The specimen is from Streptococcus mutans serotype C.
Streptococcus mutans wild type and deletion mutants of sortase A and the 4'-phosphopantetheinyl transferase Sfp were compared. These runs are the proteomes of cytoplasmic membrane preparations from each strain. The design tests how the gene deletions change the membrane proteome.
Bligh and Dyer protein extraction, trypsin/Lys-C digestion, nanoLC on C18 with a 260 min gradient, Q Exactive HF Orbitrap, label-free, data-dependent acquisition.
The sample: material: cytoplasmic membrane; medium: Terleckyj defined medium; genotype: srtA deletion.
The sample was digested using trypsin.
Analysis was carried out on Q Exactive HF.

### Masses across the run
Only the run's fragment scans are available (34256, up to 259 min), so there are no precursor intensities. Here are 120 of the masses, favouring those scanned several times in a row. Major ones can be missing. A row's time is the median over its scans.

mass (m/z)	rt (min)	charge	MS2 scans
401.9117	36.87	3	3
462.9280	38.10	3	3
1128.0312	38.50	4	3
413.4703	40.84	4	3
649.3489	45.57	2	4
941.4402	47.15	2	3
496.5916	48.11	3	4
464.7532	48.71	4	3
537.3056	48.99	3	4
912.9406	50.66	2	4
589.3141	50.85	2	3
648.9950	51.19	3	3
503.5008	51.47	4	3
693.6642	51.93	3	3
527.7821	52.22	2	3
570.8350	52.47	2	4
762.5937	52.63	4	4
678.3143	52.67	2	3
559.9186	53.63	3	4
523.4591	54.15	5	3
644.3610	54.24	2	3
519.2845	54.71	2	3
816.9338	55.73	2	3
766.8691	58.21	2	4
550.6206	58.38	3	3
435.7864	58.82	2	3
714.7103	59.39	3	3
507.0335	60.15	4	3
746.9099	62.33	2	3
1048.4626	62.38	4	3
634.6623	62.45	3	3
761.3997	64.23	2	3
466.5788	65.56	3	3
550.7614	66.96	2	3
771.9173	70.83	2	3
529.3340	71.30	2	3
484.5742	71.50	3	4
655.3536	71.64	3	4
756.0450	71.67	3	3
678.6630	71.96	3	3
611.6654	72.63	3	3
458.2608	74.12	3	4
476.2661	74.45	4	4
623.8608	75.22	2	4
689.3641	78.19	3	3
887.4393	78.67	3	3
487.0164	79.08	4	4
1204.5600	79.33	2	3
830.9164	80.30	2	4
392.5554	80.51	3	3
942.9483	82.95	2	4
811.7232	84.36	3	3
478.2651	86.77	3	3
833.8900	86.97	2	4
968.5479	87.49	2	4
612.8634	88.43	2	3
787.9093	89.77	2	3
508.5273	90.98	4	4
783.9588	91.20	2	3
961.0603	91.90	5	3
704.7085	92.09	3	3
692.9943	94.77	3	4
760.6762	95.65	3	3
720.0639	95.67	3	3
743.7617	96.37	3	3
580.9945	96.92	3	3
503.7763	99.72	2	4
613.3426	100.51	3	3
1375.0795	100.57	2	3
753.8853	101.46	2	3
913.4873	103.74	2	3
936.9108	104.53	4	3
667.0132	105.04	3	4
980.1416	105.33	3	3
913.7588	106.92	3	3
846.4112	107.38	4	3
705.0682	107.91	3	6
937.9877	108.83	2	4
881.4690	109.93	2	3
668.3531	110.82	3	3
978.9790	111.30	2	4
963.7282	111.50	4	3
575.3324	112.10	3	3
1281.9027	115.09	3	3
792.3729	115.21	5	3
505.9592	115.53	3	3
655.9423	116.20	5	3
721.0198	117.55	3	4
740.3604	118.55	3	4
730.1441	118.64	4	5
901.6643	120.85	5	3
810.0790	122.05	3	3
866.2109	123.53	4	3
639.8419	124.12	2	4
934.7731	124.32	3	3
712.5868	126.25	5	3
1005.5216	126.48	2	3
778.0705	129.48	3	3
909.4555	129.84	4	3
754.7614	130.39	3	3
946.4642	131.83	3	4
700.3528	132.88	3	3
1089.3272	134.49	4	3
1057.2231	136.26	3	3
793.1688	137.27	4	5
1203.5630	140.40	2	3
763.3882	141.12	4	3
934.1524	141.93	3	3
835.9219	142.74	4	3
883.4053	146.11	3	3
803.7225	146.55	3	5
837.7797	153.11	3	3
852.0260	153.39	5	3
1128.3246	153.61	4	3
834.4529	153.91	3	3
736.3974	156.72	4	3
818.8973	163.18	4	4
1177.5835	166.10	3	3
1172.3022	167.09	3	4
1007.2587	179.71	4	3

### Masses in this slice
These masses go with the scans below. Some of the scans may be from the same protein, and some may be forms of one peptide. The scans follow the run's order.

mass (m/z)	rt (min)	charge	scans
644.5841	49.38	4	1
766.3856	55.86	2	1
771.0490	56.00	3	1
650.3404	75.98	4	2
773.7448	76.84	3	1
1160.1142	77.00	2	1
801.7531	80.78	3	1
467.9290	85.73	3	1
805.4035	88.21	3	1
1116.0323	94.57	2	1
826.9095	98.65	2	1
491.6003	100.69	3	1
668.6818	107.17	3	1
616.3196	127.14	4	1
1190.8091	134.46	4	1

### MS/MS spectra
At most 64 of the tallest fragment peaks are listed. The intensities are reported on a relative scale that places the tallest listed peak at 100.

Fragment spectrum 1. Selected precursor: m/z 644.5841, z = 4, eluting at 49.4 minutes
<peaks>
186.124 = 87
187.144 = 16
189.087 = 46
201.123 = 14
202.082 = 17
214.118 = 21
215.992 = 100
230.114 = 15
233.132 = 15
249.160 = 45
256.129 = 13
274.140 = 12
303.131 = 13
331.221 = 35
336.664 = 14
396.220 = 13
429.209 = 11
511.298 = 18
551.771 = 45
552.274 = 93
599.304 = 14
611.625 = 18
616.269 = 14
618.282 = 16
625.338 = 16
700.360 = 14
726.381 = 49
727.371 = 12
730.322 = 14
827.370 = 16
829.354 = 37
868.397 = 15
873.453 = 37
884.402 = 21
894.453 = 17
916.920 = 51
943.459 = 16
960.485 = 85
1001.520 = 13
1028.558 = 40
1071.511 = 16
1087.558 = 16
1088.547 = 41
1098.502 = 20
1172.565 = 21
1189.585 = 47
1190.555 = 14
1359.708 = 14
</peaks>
Peak identities: 511.30: y4, 625.34: y5 +N, 726.38: y6 +T, 873.45: y7 +F, 960.49: y8 +S, 1088.55: y9 +Q, 1189.59: y10 +T, 1359.71: y12 +GI, 894.45: y16++, 1001.52: y18++ +TI, 189.09: b2 +TS, 303.13: b3 +N, 1087.56: b11, 943.46: y8-NH3, 1071.51: y9-NH3, 1172.57: y10-NH3, 256.13: int(TAT-H2O), 274.14: int(TAT), 429.21: int(GKNE)
Peptide candidates: {"TSNVTATIGKNEGITQSFTNHNIK": "confident"}
From: ATP-binding protein (SMU_683, Q8DV33)

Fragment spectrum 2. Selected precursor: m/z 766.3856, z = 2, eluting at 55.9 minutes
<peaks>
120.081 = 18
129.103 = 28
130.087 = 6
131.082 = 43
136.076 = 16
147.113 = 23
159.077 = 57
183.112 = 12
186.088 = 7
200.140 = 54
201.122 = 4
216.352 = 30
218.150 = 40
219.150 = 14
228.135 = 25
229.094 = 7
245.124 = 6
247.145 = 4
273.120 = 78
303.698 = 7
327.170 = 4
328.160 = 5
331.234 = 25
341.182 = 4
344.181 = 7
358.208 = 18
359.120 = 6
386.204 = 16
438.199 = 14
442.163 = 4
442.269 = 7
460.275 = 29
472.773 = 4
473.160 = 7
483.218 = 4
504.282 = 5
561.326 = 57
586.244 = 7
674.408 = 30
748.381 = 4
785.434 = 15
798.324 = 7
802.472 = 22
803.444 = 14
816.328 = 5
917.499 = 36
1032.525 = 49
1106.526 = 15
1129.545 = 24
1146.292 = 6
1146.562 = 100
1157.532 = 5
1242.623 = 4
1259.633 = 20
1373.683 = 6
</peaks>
Peak identities: 147.11: y1 +K, 218.15: y2 +A, 331.23: y3 +L, 460.28: y4 +E, 561.33: y5 +T, 674.41: y6 +I, 802.47: y7 +Q, 917.50: y8 +D, 1032.53: y9 +D, 1146.56: y10 +N, 1259.63: y11 +L, 1373.68: y12 +N, 159.08: b2 +SA, 273.12: b3 +N, 386.20: b4 +L, 129.10: y1-H2O, 130.09: y1-NH3, 200.14: y2-H2O, 201.12: y2-NH3, 442.27: y4-H2O, 785.43: y7-NH3, 1129.55: y10-NH3, 1242.62: y11-NH3, 483.22: b5-NH3, 131.08: a2, 245.12: a3, 358.21: a4, 186.09: int(AN), 228.14: int(NL), 344.18: int(ITE), 359.12: int(DDQ), 473.16: int(NDDQ)
Peptide candidates: {"SANLNDDQITELAK": "confident"}
From: ATP-binding protein (SMU_683, Q8DV33)

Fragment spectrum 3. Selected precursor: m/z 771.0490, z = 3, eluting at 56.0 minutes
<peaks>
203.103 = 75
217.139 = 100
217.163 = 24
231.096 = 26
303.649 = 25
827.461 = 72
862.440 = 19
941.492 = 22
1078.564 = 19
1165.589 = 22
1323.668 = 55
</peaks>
Peak identities: 827.46: y8, 941.49: y9 +N, 1078.56: y10 +H, 1165.59: y11 +S, 1323.67: y13 +SA, 862.44: y17++, 231.10: b2 +TE, 203.10: a2
Peptide candidates: {"TEQASAGVMISASHNPALDNGIK": "fairly confident"}
From: Phosphoglucosamine mutase (glmM, Q8DTC6)

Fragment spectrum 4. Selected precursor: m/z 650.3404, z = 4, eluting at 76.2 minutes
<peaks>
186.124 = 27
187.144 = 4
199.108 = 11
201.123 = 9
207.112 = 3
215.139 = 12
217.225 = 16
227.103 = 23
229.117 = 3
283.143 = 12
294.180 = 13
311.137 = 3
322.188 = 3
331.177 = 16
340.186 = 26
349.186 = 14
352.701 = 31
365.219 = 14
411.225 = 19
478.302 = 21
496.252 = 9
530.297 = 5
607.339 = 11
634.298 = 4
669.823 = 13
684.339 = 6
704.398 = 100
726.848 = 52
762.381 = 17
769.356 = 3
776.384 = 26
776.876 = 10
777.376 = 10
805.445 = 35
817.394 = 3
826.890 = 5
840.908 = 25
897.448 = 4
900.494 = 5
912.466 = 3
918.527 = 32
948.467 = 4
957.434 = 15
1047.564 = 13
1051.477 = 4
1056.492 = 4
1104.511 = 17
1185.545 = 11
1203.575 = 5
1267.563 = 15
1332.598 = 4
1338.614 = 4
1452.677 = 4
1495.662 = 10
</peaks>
Peak identities: 294.18: y2 +FK, 365.22: y3 +A, 478.30: y4 +L, 607.34: y5 +E, 704.40: y6 +P, 352.70: y6++, 805.45: y7 +T, 918.53: y8 +L, 1047.56: y9 +E, 186.12: b2 +GK, 349.19: b3 +Y, 496.25: b4 +F, 769.36: b7 +GTD, 634.30: b12++, 669.82: b13++ +A, 1452.68: b14 +N, 726.85: b14++, 776.38: b15++ +V, 840.91: b16++ +E, 897.45: b17++ +L, 331.18: b3-H2O, 187.14: int(LT-CO), 199.11: int(TP), 201.12: int(VE-CO), 215.14: int(LT), 227.10: int(PE), 229.12: int(VE), 283.14: int(YF-CO), 311.14: int(YF), 340.19: int(PEL), 411.23: int(PELA)
Peptide candidates: {"GKYFGTDGVRGEANVELTPELAFK": "fairly confident"}
From: Phosphoglucosamine mutase (glmM, Q8DTC6)

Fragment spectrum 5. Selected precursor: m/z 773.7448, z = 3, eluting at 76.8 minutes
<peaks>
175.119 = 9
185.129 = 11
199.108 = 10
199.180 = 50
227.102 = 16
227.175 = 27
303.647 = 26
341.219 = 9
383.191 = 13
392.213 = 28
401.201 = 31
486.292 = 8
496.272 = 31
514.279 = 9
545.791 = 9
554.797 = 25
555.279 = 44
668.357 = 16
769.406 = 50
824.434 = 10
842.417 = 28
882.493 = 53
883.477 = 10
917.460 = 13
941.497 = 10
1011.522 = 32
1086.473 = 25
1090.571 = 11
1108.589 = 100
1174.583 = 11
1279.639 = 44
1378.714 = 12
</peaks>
Peak identities: 392.21: y4, 555.28: y5 +Y, 668.36: y6 +L, 769.41: y7 +T, 882.49: y8 +L, 1011.52: y9 +E, 1108.59: y10 +P, 554.80: y10++, 1279.64: y12 +GN, 1378.71: y13 +V, 227.18: b2 +II, 341.22: b3 +N, 941.50: b10, 1090.57: y10-H2O, 545.79: y10-H2O++, 824.43: b9-H2O, 199.18: a2, 199.11: int(PE-CO), 227.10: int(PE)
Peptide candidates: {"IINASSQAGVVGNPELTLYSGTK": "confident"}
From: diacetyl reductase [(S)-acetoin forming] (IGS65_001740, A0AAX1K4C2)

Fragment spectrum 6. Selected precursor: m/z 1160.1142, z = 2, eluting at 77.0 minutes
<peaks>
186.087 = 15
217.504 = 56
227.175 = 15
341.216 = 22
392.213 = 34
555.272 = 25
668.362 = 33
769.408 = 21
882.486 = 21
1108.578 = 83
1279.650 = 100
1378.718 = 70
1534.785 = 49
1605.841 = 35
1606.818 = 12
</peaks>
The same neutral mass as scan 5, in a different charge state and at about the same time. Recurring here: scan 5's y4, y5, y6, y7, y8, y10, y12 and y13.
Peak identities: 392.21: y4, 555.27: y5 +Y, 668.36: y6 +L, 769.41: y7 +T, 882.49: y8 +L, 1108.58: y10 +PE, 1279.65: y12 +GN, 1378.72: y13 +V, 1534.79: y15 +GV, 1605.84: y16 +A, 227.18: b2 +II, 341.22: b3 +N, 186.09: int(NA)
Peptide candidates: {"IINASSQAGVVGNPELTLYSGTK": "confident"}
From: diacetyl reductase [(S)-acetoin forming] (IGS65_001740, A0AAX1K4C2)

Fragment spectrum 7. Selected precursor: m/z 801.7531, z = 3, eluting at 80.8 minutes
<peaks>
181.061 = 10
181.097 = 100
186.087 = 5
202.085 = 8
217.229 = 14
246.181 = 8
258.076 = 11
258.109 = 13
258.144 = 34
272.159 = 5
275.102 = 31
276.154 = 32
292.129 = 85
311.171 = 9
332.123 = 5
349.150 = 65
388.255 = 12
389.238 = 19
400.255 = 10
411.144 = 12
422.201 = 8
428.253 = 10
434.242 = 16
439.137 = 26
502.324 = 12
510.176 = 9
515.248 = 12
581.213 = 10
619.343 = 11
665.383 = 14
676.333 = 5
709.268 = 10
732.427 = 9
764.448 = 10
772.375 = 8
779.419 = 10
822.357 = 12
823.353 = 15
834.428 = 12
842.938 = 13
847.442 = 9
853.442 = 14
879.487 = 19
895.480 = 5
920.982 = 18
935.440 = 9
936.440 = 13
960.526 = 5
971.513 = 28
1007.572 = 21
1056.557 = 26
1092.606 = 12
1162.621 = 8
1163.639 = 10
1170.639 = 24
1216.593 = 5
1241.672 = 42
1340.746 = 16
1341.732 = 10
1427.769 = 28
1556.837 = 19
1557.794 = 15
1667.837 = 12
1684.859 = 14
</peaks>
Peak identities: 276.15: y2 +EK, 389.24: y3 +I, 502.32: y4 +L, 665.38: y5 +Y, 764.45: y6 +V, 879.49: y7 +D, 1007.57: y8 +K, 1170.64: y9 +Y, 1241.67: y10 +A, 1340.75: y11 +V, 1427.77: y12 +S, 1556.84: y13 +E, 1684.86: y14 +Q, 842.94: y14++, 920.98: y16++ +GV, 971.51: y17++ +T, 1056.56: y19++ +GI, 292.13: b2 +YQ, 349.15: b3 +G, 258.14: y2-H2O, 1667.84: y14-NH3, 834.43: y14-NH3++, 275.10: b2-NH3, 332.12: b3-NH3, 1216.59: b12-NH3, 186.09: int(QG), 258.11: int(QE), 272.16: int(GIT)
Peptide candidates: {"YQGITGVQESVAYKDVYLIEK": "confident"}
From: YehR family protein (IGS65_001450, A0AAX1K351)

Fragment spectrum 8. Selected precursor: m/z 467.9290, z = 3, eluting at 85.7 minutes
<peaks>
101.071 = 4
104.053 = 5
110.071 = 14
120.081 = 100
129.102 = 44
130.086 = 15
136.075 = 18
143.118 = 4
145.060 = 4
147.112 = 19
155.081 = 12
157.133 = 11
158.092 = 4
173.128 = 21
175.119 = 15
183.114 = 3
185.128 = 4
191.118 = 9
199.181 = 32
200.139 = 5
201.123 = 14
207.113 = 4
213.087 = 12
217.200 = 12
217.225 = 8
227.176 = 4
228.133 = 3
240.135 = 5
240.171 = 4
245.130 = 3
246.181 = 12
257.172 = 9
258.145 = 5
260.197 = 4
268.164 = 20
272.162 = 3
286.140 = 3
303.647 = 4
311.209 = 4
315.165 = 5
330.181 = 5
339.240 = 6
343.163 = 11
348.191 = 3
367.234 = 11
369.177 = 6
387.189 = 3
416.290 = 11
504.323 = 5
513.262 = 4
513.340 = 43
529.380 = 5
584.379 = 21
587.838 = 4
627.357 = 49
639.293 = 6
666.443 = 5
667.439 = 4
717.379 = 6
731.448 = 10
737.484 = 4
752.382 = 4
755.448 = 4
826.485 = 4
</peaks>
Peak identities: 147.11: y1 +K, 246.18: y2 +V, 416.29: y4 +GI, 513.34: y5 +P, 257.17: y5++, 584.38: y6 +A, 731.45: y7 +F, 286.14: b3 +DGI, 387.19: b4 +T, 129.10: y1-H2O, 130.09: y1-NH3, 369.18: b4-H2O, 145.06: a2, 258.15: a3, 268.16: int(PGI), 272.16: int(GIT), 315.17: int(TVN), 367.23: int(PGIV), 120.08: imm. F
Peptide candidates: {"DGITVNAFAPGIVK": "confident"}
From: diacetyl reductase [(S)-acetoin forming] (IGS65_001740, A0AAX1K4C2)

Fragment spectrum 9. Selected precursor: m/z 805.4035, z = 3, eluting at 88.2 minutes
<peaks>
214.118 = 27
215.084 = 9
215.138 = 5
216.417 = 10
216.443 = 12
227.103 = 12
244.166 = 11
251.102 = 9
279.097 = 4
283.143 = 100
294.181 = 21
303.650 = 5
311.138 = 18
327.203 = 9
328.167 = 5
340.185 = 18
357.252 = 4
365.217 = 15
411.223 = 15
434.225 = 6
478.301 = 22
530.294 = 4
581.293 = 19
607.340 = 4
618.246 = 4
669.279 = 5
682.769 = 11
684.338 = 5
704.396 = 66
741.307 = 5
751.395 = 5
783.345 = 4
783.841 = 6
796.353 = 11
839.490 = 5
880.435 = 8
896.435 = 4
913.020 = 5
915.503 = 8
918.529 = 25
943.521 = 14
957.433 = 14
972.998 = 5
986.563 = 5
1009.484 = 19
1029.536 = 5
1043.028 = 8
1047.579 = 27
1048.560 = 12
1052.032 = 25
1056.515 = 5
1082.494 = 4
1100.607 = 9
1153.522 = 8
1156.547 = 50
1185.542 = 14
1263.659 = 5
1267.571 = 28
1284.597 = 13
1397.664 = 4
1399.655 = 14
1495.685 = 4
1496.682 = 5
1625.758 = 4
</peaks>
Peak identities: 294.18: y2 +FK, 365.22: y3 +A, 478.30: y4 +L, 607.34: y5 +E, 704.40: y6 +P, 918.53: y8 +LT, 1047.58: y9 +E, 915.50: y17++, 973.00: y18++ +D, 1052.03: y20++ +GT, 311.14: b2 +YF, 896.44: b8, 1082.49: b10 +GE, 1153.52: b11 +A, 1267.57: b12 +N, 1495.69: b14 +VE, 1043.03: y20-H2O++, 283.14: a2, 214.12: int(NV), 215.14: int(LT), 227.10: int(PE), 340.19: int(PEL), 411.22: int(PELA), 1496.68: b14 M+1
Peptide candidates: {"YFGTDGVRGEANVELTPELAFK via the M+1 peak": "confident"}
From: Phosphoglucosamine mutase (glmM, Q8DTC6)

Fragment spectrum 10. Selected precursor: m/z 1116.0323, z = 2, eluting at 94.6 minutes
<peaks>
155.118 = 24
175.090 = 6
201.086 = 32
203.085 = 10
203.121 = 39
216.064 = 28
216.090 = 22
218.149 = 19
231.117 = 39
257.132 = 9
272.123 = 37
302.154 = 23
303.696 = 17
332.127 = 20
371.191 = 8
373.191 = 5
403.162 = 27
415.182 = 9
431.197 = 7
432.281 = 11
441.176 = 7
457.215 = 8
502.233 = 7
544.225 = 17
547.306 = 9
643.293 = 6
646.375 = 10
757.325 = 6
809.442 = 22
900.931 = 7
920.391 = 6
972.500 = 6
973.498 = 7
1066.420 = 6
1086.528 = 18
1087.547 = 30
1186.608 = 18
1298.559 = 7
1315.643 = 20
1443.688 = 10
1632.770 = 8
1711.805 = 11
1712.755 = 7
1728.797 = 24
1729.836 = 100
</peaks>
Peak identities: 218.15: y2 +AK, 432.28: y4 +TI, 547.31: y5 +D, 646.38: y6 +V, 809.44: y7 +Y, 972.50: y8 +Y, 1087.55: y9 +N[Deamidated], 1186.61: y10 +V, 1315.64: y11 +E, 1632.77: y14 +STE, 1729.84: y15 +P, 900.93: y16++ +A, 231.12: b2 +VM, 302.15: b3 +A, 431.20: b4 +E, 502.23: b5 +A, 1711.81: y15-H2O, 203.12: a2, 175.09: int(MA-CO), 201.09: int(AE), 203.09: int(MA), 272.12: int(AEA), 332.13: int(MAE), 403.16: int(MAEA), 415.18: int(PSTE), 544.23: int(PSTEE), 643.29: int(PSTEEV), 973.50: y8 M+1
Peptide candidates: {"VMAEAPSTEEVN[Deamidated]YYVDTIAK": "confident"}
From: Phosphoglucosamine mutase (glmM, Q8DTC6)

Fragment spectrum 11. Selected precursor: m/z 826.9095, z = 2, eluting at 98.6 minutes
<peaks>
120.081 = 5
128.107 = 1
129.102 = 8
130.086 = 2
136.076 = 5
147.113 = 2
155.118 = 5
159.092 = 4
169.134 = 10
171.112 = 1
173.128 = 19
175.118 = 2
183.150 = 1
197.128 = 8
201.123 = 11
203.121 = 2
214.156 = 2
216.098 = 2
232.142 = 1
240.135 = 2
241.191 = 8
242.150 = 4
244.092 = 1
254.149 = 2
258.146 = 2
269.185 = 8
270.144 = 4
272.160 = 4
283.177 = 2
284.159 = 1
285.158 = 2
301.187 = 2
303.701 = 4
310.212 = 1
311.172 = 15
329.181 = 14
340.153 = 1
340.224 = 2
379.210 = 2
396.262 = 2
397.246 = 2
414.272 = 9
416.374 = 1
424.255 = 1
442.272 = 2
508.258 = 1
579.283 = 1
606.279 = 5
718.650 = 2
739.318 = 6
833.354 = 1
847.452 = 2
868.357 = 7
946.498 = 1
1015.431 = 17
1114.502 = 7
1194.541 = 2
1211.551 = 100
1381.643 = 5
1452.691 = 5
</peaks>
Peak identities: 175.12: y1 +R, 232.14: y2 +G, 379.21: y3 +F, 508.26: y4 +E, 579.28: y5 +A, 739.32: y6 +C[Carbamidomethyl], 868.36: y7 +E, 1015.43: y8 +F, 1114.50: y9 +V, 1211.55: y10 +P, 606.28: y10++, 1381.64: y12 +GL, 1452.69: y13 +A, 201.12: b2 +SI, 272.16: b3 +A, 329.18: b4 +G, 442.27: b5 +L, 1194.54: y10-NH3, 254.15: b3-H2O, 311.17: b4-H2O, 424.26: b5-H2O, 173.13: a2, 301.19: a4, 414.27: a5, 169.13: int(PV-CO), 171.11: int(GL), 197.13: int(PV), 242.15: int(IAG), 310.21: int(LPV), 120.08: imm. F
Peptide candidates: {"SIAGLPVFEC[Carbamidomethyl]AEFGR": "confident"}
From: ATP-binding protein (SMU_683, Q8DV33)

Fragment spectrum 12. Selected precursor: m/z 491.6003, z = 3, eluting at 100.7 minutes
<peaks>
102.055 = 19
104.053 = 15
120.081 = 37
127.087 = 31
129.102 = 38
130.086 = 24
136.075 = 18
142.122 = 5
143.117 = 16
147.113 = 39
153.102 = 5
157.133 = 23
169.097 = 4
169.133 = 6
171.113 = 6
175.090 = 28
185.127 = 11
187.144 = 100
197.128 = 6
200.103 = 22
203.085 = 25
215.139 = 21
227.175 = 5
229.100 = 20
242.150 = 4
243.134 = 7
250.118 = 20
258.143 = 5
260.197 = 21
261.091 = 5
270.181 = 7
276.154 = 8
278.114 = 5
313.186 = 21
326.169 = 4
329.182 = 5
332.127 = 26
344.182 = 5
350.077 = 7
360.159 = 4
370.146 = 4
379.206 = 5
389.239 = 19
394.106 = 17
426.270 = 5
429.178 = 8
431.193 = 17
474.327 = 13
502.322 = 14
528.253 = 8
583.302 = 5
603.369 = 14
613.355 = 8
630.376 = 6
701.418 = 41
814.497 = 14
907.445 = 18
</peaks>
Peak identities: 147.11: y1 +K, 276.15: y2 +E, 389.24: y3 +I, 502.32: y4 +I, 630.38: y5 +Q, 701.42: y6 +A, 814.50: y7 +I, 203.09: b2 +AM, 332.13: b3 +E, 431.19: b4 +V, 528.25: b5 +P, 129.10: y1-H2O, 130.09: y1-NH3, 258.14: y2-H2O, 613.36: y5-NH3, 175.09: a2, 313.19: int(IAQ), 326.17: int(EVP), 360.16: int(MEV), 426.27: int(IAQI), 102.06: imm. E, 104.05: imm. M
Peptide candidates: {"AMEVPMIAQIIEK": "confident"}
From: Phosphoglucosamine mutase (glmM, Q8DTC6)

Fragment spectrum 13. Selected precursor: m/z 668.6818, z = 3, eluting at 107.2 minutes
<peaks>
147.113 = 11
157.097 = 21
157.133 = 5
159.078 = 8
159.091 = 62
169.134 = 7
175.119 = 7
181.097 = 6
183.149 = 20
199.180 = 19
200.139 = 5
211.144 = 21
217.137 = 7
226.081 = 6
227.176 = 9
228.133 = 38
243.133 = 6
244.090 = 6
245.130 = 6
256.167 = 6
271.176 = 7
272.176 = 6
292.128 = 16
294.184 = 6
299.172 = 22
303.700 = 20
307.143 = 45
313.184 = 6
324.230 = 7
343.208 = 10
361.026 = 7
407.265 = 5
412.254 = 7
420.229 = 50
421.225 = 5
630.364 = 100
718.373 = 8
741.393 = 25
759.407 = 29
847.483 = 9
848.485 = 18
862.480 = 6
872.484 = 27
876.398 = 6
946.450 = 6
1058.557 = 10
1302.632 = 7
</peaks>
Peak identities: 147.11: y1 +K, 307.14: y2 +C[Carbamidomethyl], 420.23: y3 +L, 630.36: y5 +PI, 759.41: y6 +E, 872.48: y7 +I, 1058.56: y8 +W, 157.10: b2 +GV, 228.13: b3 +A, 299.17: b4 +A, 412.25: b5 +L, 946.45: b9, 741.39: y6-H2O, 200.14: a3, 271.18: a4, 183.15: int(PI-CO), 199.18: int(IL-CO), 211.14: int(PI), 226.08: int(NE-H2O), 227.18: int(IL), 243.13: int(IE), 244.09: int(NE), 256.17: int(AAL), 292.13: int(YQ), 324.23: int(PIL), 159.09: imm. W
Peptide candidates: {"GVAALYQNEWIEPILC[Carbamidomethyl]K": "confident"}
From: ATP-binding protein (SMU_683, Q8DV33)

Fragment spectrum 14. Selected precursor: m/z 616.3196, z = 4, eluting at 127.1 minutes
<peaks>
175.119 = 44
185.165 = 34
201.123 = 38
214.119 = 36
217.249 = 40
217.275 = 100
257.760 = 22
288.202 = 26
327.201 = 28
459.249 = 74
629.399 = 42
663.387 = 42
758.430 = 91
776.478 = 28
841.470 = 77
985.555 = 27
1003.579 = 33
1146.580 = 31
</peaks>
Peak identities: 175.12: y1 +R, 459.25: y3 +FH, 758.43: y6 +SLV, 985.56: y8 +NI, 327.20: b3 +LVN, 185.17: a2
Peptide candidates: {"LVNVYEVLSNDAC[Carbamidomethyl]NISLVFHR": "fairly confident"}
From: ATP-binding protein (SMU_683, Q8DV33)

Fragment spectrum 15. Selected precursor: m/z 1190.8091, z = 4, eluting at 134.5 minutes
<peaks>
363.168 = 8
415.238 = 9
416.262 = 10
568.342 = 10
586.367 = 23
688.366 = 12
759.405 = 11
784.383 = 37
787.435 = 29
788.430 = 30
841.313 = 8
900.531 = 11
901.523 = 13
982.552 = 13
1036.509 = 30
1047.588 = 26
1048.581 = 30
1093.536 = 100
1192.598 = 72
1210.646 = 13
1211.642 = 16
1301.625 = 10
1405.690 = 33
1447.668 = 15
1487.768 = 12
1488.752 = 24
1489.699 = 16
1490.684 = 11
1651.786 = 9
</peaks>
Peak identities: no assignments
Peptide candidates: none found

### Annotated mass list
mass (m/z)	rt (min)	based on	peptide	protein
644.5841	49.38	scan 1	TSNVTATIGKNEGITQSFTNHNIK	ATP-binding protein (Q8DV33)
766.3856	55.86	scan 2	SANLNDDQITELAK	ATP-binding protein (Q8DV33)
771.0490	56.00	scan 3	TEQASAGVMISASHNPALDNGIK	glmM
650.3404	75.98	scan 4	GKYFGTDGVRGEANVELTPELAFK	glmM
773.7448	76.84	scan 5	IINASSQAGVVGNPELTLYSGTK	diacetyl reductase [(S)-acetoin forming] (A0AAX1K4C2)
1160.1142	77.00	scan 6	IINASSQAGVVGNPELTLYSGTK	diacetyl reductase [(S)-acetoin forming] (A0AAX1K4C2)
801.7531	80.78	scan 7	YQGITGVQESVAYKDVYLIEK	YehR family protein (A0AAX1K351)
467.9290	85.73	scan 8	DGITVNAFAPGIVK	diacetyl reductase [(S)-acetoin forming] (A0AAX1K4C2)
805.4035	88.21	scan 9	YFGTDGVRGEANVELTPELAFK via the M+1 peak	glmM
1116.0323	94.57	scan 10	VMAEAPSTEEVN[Deamidated]YYVDTIAK	glmM
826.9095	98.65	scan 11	SIAGLPVFEC[Carbamidomethyl]AEFGR	ATP-binding protein (Q8DV33)
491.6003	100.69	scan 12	AMEVPMIAQIIEK	glmM
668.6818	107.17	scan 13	GVAALYQNEWIEPILC[Carbamidomethyl]K	ATP-binding protein (Q8DV33)
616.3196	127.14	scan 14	LVNVYEVLSNDAC[Carbamidomethyl]NISLVFHR	ATP-binding protein (Q8DV33)
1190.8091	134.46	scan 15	unknown	-

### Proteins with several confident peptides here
- Scans 1, 2, 11, 13 and 14: 5 peptides of ATP-binding protein (SMU_683, Q8DV33). These scans cover residues 117-137, 427-450, 579-593, 946-959 and 963-979 of its 1137 residues.
- Scans 3, 4, 9, 10 and 12: 5 peptides of Phosphoglucosamine mutase (glmM, Q8DTC6). These scans cover residues 2-25, 89-111, 386-398 and 422-441 of its 449 residues.
- Scans 5, 6 and 8: 2 peptides of diacetyl reductase [(S)-acetoin forming] (IGS65_001740, A0AAX1K4C2). These scans cover residues 132-154 and 171-184 of its 254 residues.